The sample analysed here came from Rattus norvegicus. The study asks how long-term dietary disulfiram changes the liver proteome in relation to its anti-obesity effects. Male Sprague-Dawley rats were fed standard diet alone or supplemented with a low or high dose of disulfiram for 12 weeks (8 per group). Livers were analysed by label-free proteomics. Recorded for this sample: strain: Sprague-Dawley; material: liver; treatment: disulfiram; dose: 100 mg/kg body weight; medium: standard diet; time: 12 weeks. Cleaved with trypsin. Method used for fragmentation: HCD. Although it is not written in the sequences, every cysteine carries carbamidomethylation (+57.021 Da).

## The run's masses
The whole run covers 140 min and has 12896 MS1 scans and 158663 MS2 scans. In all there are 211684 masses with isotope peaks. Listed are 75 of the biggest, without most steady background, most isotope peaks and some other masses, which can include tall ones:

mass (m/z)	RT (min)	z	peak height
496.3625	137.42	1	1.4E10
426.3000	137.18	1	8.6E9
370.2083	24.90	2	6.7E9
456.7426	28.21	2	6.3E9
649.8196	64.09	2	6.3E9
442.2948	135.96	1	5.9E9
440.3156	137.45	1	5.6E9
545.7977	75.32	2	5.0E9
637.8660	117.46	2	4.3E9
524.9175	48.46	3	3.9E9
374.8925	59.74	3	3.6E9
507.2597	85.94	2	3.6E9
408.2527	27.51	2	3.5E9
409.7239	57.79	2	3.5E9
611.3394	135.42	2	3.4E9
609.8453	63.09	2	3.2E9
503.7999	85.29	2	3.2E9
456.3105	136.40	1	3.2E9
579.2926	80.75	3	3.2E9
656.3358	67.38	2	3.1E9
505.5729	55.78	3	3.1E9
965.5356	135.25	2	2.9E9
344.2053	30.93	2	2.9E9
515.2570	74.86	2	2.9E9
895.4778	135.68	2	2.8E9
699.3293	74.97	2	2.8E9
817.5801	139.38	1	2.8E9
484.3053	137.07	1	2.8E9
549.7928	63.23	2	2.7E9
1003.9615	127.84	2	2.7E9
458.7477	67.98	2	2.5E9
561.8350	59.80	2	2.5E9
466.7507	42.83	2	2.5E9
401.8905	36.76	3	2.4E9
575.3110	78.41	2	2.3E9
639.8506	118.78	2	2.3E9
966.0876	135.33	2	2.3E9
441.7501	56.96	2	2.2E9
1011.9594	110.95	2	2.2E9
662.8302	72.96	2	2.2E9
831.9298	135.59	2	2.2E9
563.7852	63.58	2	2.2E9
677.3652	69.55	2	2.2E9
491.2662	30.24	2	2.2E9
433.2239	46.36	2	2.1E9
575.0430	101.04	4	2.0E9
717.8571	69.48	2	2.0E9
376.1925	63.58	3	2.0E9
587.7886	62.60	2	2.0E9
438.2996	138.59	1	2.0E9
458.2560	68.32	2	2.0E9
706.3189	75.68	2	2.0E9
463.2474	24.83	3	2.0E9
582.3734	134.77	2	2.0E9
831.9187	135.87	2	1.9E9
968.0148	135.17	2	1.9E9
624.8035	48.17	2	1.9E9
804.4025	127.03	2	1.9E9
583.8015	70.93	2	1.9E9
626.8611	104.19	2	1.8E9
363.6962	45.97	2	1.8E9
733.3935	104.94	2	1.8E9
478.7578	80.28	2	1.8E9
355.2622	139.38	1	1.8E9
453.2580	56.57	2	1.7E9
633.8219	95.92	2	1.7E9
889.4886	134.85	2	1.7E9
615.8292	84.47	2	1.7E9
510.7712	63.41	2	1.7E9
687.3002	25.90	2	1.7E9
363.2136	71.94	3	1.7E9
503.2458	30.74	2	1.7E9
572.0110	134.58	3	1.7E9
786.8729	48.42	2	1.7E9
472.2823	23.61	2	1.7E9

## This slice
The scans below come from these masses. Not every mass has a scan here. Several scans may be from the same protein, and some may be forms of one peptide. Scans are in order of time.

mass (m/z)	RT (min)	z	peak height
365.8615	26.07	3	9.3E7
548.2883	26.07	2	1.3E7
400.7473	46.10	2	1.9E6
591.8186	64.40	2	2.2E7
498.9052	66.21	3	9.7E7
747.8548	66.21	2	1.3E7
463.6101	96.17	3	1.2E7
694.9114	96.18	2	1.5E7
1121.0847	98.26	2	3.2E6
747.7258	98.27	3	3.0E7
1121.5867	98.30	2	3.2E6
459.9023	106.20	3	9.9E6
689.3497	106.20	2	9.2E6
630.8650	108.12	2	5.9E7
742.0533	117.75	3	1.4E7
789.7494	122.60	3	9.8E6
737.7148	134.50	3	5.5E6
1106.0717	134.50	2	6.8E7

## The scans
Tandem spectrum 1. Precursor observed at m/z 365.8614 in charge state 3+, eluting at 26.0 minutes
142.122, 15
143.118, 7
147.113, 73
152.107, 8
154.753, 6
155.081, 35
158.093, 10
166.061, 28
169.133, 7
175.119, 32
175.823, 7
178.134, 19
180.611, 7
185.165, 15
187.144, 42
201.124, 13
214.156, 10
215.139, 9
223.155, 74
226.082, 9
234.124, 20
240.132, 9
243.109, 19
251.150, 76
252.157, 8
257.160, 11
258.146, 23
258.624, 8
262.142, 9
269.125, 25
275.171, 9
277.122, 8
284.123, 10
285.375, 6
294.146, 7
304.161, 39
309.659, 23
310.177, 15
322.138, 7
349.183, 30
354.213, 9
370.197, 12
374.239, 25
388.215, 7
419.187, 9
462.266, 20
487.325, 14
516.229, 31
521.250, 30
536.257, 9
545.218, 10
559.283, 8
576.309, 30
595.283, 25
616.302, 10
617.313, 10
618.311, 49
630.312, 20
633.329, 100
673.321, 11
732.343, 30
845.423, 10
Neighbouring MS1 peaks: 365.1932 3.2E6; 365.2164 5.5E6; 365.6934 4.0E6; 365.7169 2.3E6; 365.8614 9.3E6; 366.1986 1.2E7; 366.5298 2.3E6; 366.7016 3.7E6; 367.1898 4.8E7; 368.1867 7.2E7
Fragment assignments:
- y1, 147.113
- y2, 310.177
- y5, 595.283
- y6, 732.343
- y7, 845.423
- b2, 251.150
- a2, 223.155
Interpretation: IHLHGNNYK
Estimated probability: 98%
Next best: -
Source protein: Alpha-tocopherol transfer protein (Ttpa, P41034)

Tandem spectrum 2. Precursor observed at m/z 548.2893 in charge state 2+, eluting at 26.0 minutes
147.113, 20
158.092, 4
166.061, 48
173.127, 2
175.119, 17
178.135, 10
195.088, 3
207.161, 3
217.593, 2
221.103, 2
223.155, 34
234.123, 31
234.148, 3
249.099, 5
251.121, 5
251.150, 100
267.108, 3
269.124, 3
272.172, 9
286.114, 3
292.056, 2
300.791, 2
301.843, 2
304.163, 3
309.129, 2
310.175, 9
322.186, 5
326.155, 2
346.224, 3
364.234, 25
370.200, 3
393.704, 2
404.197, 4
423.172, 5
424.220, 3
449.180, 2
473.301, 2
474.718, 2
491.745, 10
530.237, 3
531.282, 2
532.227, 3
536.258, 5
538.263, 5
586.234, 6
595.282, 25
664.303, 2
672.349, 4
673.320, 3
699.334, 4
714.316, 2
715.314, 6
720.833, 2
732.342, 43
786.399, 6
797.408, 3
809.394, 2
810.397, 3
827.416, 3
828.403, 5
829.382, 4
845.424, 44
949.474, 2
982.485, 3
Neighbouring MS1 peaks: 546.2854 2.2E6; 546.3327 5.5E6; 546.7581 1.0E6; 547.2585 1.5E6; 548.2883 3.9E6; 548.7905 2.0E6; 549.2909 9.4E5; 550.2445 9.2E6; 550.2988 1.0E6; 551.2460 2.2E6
The same neutral mass as scan 1, in a different charge state and at about the same time. Recurring here: scan 1's b2, y1, y2, y5, y6 and y7.
Fragment assignments:
- y1, 147.113
- y2, 310.175
- y3, 424.220
- y4, 538.263
- y5, 595.282
- y6, 732.342
- y7, 845.424
- y8, 982.485
- y8++, 491.745
- b2, 251.150
- b3, 364.234
- b6, 672.349
- b7, 786.399
- b7++, 393.704
- b8, 949.474
- y6-NH3, 715.314
- y7-NH3, 828.403
- b3-H2O, 346.224
- a2, 223.155
- int(HG), 195.088
- int(GNN), 286.114
- int(HGN), 309.129
- int(HGNN), 423.172
- int(GNNY), 449.180
Interpretation: IHLHGNNYK
Estimated probability: 99%
Next best: -
Source protein: Alpha-tocopherol transfer protein (Ttpa, P41034)

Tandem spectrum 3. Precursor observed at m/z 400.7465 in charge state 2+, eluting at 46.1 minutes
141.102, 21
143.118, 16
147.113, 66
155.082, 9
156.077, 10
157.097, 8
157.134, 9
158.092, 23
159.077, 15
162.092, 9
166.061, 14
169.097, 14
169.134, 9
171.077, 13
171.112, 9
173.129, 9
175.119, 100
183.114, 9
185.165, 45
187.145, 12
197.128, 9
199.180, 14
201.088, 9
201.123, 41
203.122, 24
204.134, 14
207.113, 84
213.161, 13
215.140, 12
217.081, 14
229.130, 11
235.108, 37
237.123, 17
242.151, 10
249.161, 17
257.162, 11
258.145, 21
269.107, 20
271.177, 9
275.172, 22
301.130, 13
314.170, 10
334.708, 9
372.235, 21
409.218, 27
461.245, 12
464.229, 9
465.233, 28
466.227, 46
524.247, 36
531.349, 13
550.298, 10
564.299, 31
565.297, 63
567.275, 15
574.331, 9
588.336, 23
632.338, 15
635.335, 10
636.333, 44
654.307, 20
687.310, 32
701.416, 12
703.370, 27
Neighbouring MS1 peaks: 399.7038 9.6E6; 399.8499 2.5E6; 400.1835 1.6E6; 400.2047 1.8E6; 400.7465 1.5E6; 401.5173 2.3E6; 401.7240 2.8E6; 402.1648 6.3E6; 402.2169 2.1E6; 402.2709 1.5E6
Fragment assignments:
- y1, 147.113
- y2, 275.172
- y5, 588.336
- y6, 701.416
- b2, 213.161
- y2-H2O, 257.162
- y2-NH3, 258.145
- a2, 185.165
Interpretation: VLEAIQK
Estimated probability: 60%
Next best: another sequence or form (40%)
Source protein: Paired amphipathic helix protein Sin3a (Sin3a, D3ZBP2), if the peptide is right

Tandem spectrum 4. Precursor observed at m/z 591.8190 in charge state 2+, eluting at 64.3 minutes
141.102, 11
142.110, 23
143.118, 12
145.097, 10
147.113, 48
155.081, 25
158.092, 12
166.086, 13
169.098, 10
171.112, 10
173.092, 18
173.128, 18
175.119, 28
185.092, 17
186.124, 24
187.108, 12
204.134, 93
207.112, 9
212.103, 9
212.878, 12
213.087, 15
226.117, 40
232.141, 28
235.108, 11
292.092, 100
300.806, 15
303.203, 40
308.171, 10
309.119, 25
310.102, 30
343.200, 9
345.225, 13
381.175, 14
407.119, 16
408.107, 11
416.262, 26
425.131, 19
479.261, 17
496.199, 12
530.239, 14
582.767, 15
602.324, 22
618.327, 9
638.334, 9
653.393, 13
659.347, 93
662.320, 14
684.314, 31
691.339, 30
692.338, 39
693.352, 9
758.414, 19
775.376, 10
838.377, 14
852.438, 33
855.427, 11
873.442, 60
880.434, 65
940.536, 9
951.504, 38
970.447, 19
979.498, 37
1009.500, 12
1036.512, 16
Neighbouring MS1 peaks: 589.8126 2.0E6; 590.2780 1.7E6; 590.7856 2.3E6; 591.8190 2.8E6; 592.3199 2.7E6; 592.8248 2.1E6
Fragment assignments:
- y1, 147.113
- y2, 204.134
- y3, 303.203
- y7, 653.393
- y9, 940.536
- b4, 530.239
- b6, 684.314
- b8, 880.434
- b9, 979.498
- b10, 1036.512
- y2-H2O, 186.124
- y2-NH3, 187.108
- a8, 852.438
- a9, 951.504
Interpretation: [Acetyl]-AEMRPGPVVGK
Estimated probability: 99%
Next best: -
Source protein: Alpha-tocopherol transfer protein (Ttpa, P41034)
Likely interfering peptide: ATAVM[Oxidation]PDGQFK/2 at m/z 590.79, with b2 173.092, b4 343.200, y4 479.261, y6 691.339, y7 838.377

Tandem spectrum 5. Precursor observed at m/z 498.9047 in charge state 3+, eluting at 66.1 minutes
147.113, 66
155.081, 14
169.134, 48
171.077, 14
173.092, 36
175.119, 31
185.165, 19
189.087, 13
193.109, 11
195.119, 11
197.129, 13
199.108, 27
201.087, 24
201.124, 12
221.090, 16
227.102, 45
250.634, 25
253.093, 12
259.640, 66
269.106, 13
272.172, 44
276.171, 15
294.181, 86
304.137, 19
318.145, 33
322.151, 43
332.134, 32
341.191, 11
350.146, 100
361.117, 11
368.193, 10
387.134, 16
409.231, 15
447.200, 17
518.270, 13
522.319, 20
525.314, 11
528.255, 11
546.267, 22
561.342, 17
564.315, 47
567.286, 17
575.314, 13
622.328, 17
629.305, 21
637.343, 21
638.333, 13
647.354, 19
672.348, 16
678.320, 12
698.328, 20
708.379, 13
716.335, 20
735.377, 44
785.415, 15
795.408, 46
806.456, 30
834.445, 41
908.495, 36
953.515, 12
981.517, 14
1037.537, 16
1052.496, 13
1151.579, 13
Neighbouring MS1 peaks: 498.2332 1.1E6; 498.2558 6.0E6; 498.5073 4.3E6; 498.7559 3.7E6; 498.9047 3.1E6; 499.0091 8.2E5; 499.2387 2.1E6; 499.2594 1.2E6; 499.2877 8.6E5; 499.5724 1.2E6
Fragment assignments:
- y1, 175.119
- y2, 272.172
- y3, 409.231
- y4, 522.319
- y5, 637.343
- y6, 708.379
- y7, 795.408
- y8, 908.495
- y9, 1037.537
- b2, 201.087
- b3, 361.117
- a2, 173.092
Interpretation: AECPELSADLHPR
Estimated probability: 99%
Next best: -
Source protein: Alpha-tocopherol transfer protein (Ttpa, P41034)

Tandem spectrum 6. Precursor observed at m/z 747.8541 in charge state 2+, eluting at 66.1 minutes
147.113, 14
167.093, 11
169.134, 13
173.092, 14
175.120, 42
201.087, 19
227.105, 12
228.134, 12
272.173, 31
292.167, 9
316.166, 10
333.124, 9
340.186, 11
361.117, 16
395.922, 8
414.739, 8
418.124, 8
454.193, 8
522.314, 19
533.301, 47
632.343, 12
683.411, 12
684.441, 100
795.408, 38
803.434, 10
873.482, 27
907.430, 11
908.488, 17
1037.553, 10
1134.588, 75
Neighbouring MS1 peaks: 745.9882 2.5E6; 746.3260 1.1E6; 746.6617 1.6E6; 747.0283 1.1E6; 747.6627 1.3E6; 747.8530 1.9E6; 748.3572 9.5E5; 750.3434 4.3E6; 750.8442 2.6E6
Same neutral mass as scan 5, in a different charge state and at about the same time. Recurring here: that scan's b2, b3, y1, y2, y4, y7, y8 and y9.
Fragment assignments:
- y1, 175.120
- y2, 272.173
- y4, 522.314
- y7, 795.408
- y8, 908.488
- y9, 1037.553
- y10, 1134.588
- b2, 201.087
- b3, 361.117
- a2, 173.092
- a3, 333.124
- int(PE), 227.105
- int(PEL), 340.186
Interpretation: AECPELSADLHPR
Estimated probability: 99%
Next best: -
Source protein: Alpha-tocopherol transfer protein (Ttpa, P41034)

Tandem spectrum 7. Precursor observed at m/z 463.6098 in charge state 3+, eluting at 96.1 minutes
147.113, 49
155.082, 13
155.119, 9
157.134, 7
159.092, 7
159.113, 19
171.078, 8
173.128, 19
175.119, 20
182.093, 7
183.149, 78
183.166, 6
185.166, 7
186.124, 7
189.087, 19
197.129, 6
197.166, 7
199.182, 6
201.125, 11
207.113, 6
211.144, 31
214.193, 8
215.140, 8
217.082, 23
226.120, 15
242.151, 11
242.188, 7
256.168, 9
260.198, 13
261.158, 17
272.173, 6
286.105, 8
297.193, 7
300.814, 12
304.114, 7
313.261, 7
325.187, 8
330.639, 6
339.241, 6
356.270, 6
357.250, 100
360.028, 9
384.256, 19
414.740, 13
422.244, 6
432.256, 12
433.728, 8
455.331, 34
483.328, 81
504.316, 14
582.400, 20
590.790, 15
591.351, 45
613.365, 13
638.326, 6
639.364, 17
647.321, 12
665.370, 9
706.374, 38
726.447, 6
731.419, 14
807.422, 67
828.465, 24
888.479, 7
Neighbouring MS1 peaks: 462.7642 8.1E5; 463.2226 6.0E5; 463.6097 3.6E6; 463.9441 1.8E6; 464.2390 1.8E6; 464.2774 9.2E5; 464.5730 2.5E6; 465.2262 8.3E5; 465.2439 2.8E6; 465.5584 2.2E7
Fragment assignments:
- y1, 147.113
- y2, 260.198
- y3, 357.250
- y4, 504.316
- y5, 591.351
- y6, 706.374
- y7, 807.422
- b2, 242.188
- b4, 384.256
- b5, 483.328
- b6, 582.400
- y3-H2O, 339.241
- y8-H2O, 888.479
- a2, 214.193
- a5, 455.331
- int(VT-CO), 173.128
- int(PL-CO), 183.149
- int(TD-CO), 189.087
- int(VT), 201.125
- int(PL), 211.144
- int(TD), 217.082
- int(AAV), 242.151
- int(IAA), 256.168
- int(TDS-H2O), 286.105
- int(TDS), 304.114
Interpretation: KIAAVVTDSFPLK
Estimated probability: 99%
Next best: -
Source protein: Alpha-tocopherol transfer protein (Ttpa, P41034)

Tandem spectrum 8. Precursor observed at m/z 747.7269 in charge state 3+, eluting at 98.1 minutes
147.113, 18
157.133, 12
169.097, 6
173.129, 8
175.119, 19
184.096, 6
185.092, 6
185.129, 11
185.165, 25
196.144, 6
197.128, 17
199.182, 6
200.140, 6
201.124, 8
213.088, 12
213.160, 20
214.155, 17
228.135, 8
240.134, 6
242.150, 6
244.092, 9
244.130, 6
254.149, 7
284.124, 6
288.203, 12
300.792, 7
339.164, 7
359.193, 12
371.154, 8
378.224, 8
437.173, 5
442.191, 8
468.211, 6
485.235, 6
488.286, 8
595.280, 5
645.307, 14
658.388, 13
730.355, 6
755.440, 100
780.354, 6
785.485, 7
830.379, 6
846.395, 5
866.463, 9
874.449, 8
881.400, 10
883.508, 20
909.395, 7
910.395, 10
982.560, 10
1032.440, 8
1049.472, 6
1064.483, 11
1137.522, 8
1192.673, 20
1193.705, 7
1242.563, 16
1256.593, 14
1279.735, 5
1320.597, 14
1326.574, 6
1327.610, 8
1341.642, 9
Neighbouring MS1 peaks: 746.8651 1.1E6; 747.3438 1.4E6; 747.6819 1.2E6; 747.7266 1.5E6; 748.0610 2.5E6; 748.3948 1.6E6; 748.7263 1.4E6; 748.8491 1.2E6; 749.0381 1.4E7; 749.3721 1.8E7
Fragment assignments:
- y1, 175.119
- y2, 288.203
- y4, 488.286
- y6, 658.388
- y7, 755.440
- y7++, 378.224
- y8, 883.508
- y9, 982.560
- y12, 1279.735
- b2, 242.150
- b4, 485.235
- b9, 1049.472
- b3-NH3, 339.164
- b4-NH3, 468.211
- b5-H2O, 595.280
- b9-NH3, 1032.440
- b12-NH3, 1341.642
- a2, 214.155
- int(LA-CO), 157.133
- int(SP), 185.092
- int(LA), 185.129
- int(LV-CO), 185.165
- int(LN-CO), 200.140
- int(PD), 213.088
- int(LV), 213.160
- int(LN), 228.135
- int(NE), 244.092
Interpretation: QLNEQPDHSPLVQPGLAELR
Estimated probability: 99%
Next best: -
Source protein: Alpha-tocopherol transfer protein (Ttpa, P41034)

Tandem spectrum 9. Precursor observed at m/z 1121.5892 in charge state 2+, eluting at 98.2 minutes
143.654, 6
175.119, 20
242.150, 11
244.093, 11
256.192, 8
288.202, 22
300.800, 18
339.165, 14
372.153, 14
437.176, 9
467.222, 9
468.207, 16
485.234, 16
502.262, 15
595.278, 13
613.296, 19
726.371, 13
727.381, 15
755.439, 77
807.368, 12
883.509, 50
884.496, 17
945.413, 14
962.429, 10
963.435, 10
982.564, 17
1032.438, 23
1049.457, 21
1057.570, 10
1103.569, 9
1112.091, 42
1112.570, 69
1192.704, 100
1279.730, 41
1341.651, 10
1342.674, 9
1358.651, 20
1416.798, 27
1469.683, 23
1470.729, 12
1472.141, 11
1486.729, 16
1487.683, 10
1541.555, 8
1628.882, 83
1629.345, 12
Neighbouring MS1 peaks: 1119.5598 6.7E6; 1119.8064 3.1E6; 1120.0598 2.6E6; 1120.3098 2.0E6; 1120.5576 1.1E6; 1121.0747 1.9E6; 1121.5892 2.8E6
Fragment assignments:
- y1, 175.119
- y2, 288.202
- y7, 755.439
- y8, 883.509
- y9, 982.564
- y11, 1192.704
- y12, 1279.730
- y13, 1416.798
- y15, 1628.882
- b2, 242.150
- b4, 485.234
- b5, 613.296
- b8, 962.429
- b9, 1049.457
- b12, 1358.651
- b13, 1486.729
- b3-NH3, 339.165
- b4-H2O, 467.222
- b4-NH3, 468.207
- b5-H2O, 595.278
- b7-H2O, 807.368
- b8-NH3, 945.413
- b9-NH3, 1032.438
- b12-NH3, 1341.651
- b13-NH3, 1469.683
- parent-H2O++, 1112.091
- parent-NH3++, 1112.570
- int(NE), 244.093
- int(NEQ), 372.153
- int(PDHS), 437.176
- b8 M+1, 963.435
Interpretation: QLNEQPDHSPLVQPGLAELR at M+1
Estimated probability: 99%
Next best: -
Source protein: Alpha-tocopherol transfer protein (Ttpa, P41034)

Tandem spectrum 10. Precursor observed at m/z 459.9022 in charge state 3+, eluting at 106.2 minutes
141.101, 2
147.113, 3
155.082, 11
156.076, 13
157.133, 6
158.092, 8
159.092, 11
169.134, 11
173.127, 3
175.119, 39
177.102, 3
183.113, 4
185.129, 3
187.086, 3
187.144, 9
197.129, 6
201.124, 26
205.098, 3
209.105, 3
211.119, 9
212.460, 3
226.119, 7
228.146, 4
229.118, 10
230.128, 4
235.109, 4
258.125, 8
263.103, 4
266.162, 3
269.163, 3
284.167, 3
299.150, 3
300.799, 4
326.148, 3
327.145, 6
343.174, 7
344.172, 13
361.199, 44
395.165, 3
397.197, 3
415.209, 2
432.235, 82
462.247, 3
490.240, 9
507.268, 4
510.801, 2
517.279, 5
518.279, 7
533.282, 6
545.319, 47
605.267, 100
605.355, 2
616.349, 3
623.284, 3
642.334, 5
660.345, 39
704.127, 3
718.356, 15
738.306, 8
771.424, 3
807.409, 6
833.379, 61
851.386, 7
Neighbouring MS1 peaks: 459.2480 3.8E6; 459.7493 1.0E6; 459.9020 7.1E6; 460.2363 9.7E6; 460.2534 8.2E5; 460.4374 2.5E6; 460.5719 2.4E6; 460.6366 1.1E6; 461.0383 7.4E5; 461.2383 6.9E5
Fragment assignments:
- y1, 175.119
- y2, 361.199
- y3, 432.235
- y4, 545.319
- y5, 660.345
- b2, 228.146
- b3, 343.174
- b4, 490.240
- b5, 605.267
- b6, 718.356
- b7, 833.379
- y1-NH3, 158.092
- y2-NH3, 344.172
- y3-NH3, 415.209
- y5-H2O, 642.334
- b2-NH3, 211.119
- b3-NH3, 326.148
- a4, 462.247
- int(LA-CO), 157.133
- int(LA), 185.129
- int(DL-CO), 201.124
- int(DL), 229.118
- int(AW-CO), 230.128
- int(DF-CO), 235.109
- int(AW), 258.125
- int(DF), 263.103
- imm W, 159.092
Interpretation: ARDFDLDLAWR
Estimated probability: 99%
Next best: -
Source protein: Alpha-tocopherol transfer protein (Ttpa, P41034)

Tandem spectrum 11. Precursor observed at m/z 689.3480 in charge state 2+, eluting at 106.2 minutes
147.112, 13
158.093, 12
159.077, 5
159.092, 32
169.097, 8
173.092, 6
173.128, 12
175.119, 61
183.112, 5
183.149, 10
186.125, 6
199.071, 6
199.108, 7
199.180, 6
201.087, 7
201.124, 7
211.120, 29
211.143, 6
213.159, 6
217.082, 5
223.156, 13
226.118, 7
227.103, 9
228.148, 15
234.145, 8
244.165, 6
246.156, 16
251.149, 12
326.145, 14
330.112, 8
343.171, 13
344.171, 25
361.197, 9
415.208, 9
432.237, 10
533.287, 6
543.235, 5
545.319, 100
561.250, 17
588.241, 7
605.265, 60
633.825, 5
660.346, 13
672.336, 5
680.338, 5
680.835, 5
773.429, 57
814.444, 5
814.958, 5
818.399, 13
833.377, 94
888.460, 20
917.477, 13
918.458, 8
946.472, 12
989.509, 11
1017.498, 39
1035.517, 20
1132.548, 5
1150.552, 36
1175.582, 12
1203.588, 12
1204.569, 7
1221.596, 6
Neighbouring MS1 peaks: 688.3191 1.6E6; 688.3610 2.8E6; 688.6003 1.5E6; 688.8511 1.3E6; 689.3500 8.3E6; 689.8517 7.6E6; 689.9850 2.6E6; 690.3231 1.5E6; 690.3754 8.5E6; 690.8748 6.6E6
Same neutral mass as scan 10, in a different charge state and at about the same time. Recurring here: scan 10's b3, b5, b7, y1, y2, y3, y4 and y5.
Fragment assignments:
- y1, 175.119
- y2, 361.197
- y3, 432.237
- y4, 545.319
- y5, 660.346
- y6, 773.429
- y7, 888.460
- y8, 1035.517
- y9, 1150.552
- b2, 228.148
- b3, 343.171
- b5, 605.265
- b7, 833.377
- b8, 946.472
- b9, 1017.498
- b10, 1203.588
- y1-NH3, 158.093
- y2-NH3, 344.171
- y3-NH3, 415.208
- y9-H2O, 1132.548
- b2-NH3, 211.120
- b3-NH3, 326.145
- b5-NH3, 588.241
- a9, 989.509
- a10, 1175.582
- parent-H2O++, 680.338
- parent-NH3++, 680.835
- imm W, 159.092
Interpretation: ARDFDLDLAWR
Estimated probability: 99%
Next best: -
Source protein: Alpha-tocopherol transfer protein (Ttpa, P41034)

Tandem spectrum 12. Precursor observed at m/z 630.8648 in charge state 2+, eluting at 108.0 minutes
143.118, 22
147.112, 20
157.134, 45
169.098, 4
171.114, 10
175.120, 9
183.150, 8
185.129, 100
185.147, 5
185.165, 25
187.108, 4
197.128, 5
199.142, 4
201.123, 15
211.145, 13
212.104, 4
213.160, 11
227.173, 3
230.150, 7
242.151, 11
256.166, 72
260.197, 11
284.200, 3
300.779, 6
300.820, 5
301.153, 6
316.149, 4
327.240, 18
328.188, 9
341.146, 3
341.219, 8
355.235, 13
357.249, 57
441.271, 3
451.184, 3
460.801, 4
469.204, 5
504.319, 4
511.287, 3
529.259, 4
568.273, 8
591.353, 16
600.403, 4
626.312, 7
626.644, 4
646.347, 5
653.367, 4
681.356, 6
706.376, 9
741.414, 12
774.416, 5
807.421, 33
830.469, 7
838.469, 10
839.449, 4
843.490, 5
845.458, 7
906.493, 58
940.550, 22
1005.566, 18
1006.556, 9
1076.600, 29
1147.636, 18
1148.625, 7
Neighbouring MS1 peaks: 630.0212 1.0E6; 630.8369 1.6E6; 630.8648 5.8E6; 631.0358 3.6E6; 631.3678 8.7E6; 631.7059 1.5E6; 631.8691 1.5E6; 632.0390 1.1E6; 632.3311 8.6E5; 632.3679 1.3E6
Against scan 7, the neutral mass is about 128.09 Da lighter. The peaks in common include that scan's y1, y2, y3, y4, y5, y6 and y7. Shifted by that mass: scan 7's b4 to 256.166 (b3 here), b5 to 355.235 (b4 here).
Fragment assignments:
- y1, 147.112
- y2, 260.197
- y3, 357.249
- y4, 504.319
- y5, 591.353
- y6, 706.376
- y7, 807.421
- y8, 906.493
- y9, 1005.566
- y10, 1076.600
- y11, 1147.636
- b2, 185.129
- b3, 256.166
- b4, 355.235
- a2, 157.134
- a4, 327.240
- int(AV-CO), 143.118
- int(AV), 171.114
- int(PL-CO), 183.150
- int(VV), 199.142
- int(VT), 201.123
- int(PL), 211.145
- int(AAV), 242.151
- int(VTD), 316.149
- int(AAVV), 341.219
- int(TDSF), 451.184
Interpretation: IAAVVTDSFPLK
Estimated probability: 99%
Next best: -
Source protein: Alpha-tocopherol transfer protein (Ttpa, P41034)

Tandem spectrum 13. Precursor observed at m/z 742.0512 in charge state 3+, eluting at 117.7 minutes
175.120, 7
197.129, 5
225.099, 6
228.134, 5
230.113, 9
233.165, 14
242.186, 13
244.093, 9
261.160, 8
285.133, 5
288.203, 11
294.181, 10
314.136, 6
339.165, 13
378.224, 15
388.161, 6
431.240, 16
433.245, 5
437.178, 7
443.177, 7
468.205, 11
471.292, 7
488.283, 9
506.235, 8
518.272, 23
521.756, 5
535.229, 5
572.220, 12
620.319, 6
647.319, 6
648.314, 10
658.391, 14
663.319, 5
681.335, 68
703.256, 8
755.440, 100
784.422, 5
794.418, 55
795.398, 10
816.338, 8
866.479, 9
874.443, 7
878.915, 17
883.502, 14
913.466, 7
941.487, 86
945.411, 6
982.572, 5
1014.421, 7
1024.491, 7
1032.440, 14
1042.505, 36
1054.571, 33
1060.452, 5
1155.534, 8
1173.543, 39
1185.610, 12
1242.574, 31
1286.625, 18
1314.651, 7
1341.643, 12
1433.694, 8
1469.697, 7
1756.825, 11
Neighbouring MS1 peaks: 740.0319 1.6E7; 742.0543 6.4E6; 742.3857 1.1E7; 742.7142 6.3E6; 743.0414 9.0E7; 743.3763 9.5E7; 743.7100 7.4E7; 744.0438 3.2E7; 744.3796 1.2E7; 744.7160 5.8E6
Against scan 8, the neutral mass is about 17.03 Da lighter. Shared peaks include that scan's y1, y2, y4, y6, y7, y7++, y8 and y9. Shifted by that mass: that scan's b4 to 468.205, b9 to 1032.440.
Fragment assignments:
- y1, 175.120
- y2, 288.203
- y4, 488.283
- y6, 658.391
- y7, 755.440
- y7++, 378.224
- y8, 883.502
- y9, 982.572
- b3, 339.165
- b4, 468.205
- b8, 945.411
- b9, 1032.440
- b11, 1242.574
- b12, 1341.643
- b13, 1469.697
- y8-NH3, 866.479
- y8-H2O++, 433.245
- b9-H2O, 1014.421
- a2, 197.129
- int(PDHS), 437.178
- int(PDHSPL), 647.319
Interpretation: [Gln->pyro-Glu]-QLNEQPDHSPLVQPGLAELR
Estimated probability: 99%
Next best: -
Source protein: Alpha-tocopherol transfer protein (Ttpa, P41034)
Likely interfering peptide: LKTQPTDEEMLFIYSHFK/3 at m/z 743.04, with b2 242.186, y2 294.181, y3 431.240, b4 471.292, y4 518.272, y5 681.335, b7 784.422, y6 794.418, b8 913.466, y7 941.487, b9 1042.505, y8 1054.571, b10 1173.543, y9 1185.610, b11 1286.625, y10 1314.651, b12 1433.694, y14 1756.825

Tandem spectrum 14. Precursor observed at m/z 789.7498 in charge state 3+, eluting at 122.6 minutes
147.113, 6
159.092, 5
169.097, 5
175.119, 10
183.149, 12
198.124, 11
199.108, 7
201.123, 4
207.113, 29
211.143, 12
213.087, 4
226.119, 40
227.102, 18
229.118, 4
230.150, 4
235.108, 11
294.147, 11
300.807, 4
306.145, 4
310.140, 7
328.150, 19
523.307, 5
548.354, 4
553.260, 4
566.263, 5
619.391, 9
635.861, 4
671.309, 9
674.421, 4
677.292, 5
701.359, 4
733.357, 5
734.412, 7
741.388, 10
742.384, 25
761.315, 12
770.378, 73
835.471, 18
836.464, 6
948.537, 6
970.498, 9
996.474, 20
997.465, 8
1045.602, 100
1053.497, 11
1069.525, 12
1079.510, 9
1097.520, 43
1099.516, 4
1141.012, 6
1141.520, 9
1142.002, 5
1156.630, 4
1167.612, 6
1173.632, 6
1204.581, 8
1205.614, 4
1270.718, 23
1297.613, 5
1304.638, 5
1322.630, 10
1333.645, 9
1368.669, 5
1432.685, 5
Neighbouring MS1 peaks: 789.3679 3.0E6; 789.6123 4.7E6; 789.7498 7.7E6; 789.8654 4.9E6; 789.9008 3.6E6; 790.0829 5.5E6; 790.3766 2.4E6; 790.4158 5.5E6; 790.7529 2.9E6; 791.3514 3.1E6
Fragment assignments:
- y1, 175.119
- y4, 548.354
- y5, 619.391
- y6, 734.412
- y7, 835.471
- y9, 1045.602
- y9++, 523.307
- y11, 1270.718
- y11++, 635.861
- b6, 671.309
- b7, 770.378
- b9, 996.474
- b10, 1097.520
- b12, 1322.630
- y10-NH3, 1156.630
- y13-NH3++, 742.384
- b10-H2O, 1079.510
- a10, 1069.525
- int(PL-CO), 183.149
- int(PQ-CO), 198.124
- int(TP), 199.108
- int(PL), 211.143
- int(PQ), 226.119
- int(PE), 227.102
- int(PET-H2O), 310.140
- int(PET), 328.150
- int(PETPQ), 553.260
Interpretation: RAQEEGVPETPQPLTDAFLLR
Estimated probability: 99%
Next best: -
Source protein: Alpha-tocopherol transfer protein (Ttpa, P41034)

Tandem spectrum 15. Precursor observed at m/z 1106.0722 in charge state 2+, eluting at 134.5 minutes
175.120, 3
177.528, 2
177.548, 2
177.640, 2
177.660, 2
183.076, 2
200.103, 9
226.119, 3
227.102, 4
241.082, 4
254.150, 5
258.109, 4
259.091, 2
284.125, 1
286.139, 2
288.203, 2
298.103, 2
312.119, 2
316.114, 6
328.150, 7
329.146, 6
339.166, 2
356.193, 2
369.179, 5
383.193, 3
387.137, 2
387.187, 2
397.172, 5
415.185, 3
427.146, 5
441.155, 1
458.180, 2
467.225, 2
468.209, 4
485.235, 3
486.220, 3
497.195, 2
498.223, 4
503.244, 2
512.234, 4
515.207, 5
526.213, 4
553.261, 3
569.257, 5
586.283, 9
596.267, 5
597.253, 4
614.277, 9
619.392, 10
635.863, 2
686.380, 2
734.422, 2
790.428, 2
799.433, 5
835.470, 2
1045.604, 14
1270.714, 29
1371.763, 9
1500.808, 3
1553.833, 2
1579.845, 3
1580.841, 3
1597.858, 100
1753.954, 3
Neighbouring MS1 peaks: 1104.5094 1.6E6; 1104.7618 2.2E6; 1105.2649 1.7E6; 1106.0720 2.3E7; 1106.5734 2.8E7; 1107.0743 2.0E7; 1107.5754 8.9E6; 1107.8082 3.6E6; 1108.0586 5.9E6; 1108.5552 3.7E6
Compared with scan 14, this peptide measures about 156.10 Da lighter. Shared peaks include that scan's y1, y5, y6, y7, y9, y11 and y11++. Shifted by that mass: scan 14's b6 to 515.207 (b5 here), b7 to 614.277 (b6 here).
Fragment assignments:
- y1, 175.120
- y2, 288.203
- y5, 619.392
- y6, 734.422
- y7, 835.470
- y9, 1045.604
- y11, 1270.714
- y11++, 635.863
- y12, 1371.763
- y12++, 686.380
- y13, 1500.808
- y14, 1597.858
- y14++, 799.433
- y16, 1753.954
- b2, 200.103
- b3, 329.146
- b5, 515.207
- b6, 614.277
- y14-H2O, 1579.845
- y14-NH3, 1580.841
- y14-H2O++, 790.428
- b2-NH3, 183.076
- b3-NH3, 312.119
- b5-H2O, 497.195
- b6-H2O, 596.267
- b6-NH3, 597.253
- a6, 586.283
- int(PQ), 226.119
- int(PE), 227.102
- int(EE-H2O), 241.082
- int(GVP), 254.150
- int(QE), 258.109
- int(EE), 259.091
- int(EGV), 286.139
- int(EEG-H2O), 298.103
- int(EEG), 316.114
- int(PET), 328.150
- int(EGVP), 383.193
- int(EEGV), 415.185
- int(PETPQ), 553.261
Interpretation: AQEEGVPETPQPLTDAFLLR
Estimated probability: 99%
Next best: -
Source protein: Alpha-tocopherol transfer protein (Ttpa, P41034)

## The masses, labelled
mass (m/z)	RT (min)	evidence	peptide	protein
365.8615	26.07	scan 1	IHLHGNNYK	Ttpa
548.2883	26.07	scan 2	IHLHGNNYK	Ttpa
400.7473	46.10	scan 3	VLEAIQK (uncertain)	Sin3a, if the peptide is right
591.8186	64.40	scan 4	[Acetyl]-AEMRPGPVVGK	Ttpa
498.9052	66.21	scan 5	AECPELSADLHPR	Ttpa
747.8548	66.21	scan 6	AECPELSADLHPR	Ttpa
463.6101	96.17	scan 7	KIAAVVTDSFPLK	Ttpa
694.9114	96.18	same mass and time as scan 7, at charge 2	KIAAVVTDSFPLK	Ttpa
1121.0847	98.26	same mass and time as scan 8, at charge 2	QLNEQPDHSPLVQPGLAELR	Ttpa
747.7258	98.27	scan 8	QLNEQPDHSPLVQPGLAELR	Ttpa
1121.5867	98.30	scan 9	QLNEQPDHSPLVQPGLAELR at M+1	Ttpa
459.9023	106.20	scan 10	ARDFDLDLAWR	Ttpa
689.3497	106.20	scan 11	ARDFDLDLAWR	Ttpa
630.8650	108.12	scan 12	IAAVVTDSFPLK	Ttpa
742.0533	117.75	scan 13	[Gln->pyro-Glu]-QLNEQPDHSPLVQPGLAELR	Ttpa
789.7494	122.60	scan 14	RAQEEGVPETPQPLTDAFLLR	Ttpa
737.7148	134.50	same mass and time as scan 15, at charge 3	AQEEGVPETPQPLTDAFLLR	Ttpa
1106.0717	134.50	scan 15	AQEEGVPETPQPLTDAFLLR	Ttpa

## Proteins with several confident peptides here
- Scans 1, 2, 4, 5, 6, 7, 8, 9, 10, 11, 12, 13, 14 and 15: 9 peptides of Alpha-tocopherol transfer protein (Ttpa, P41034). These scans cover residues 2-32, 34-54, 58-68, 78-90, 178-190 and 222-230 of its 278 residues.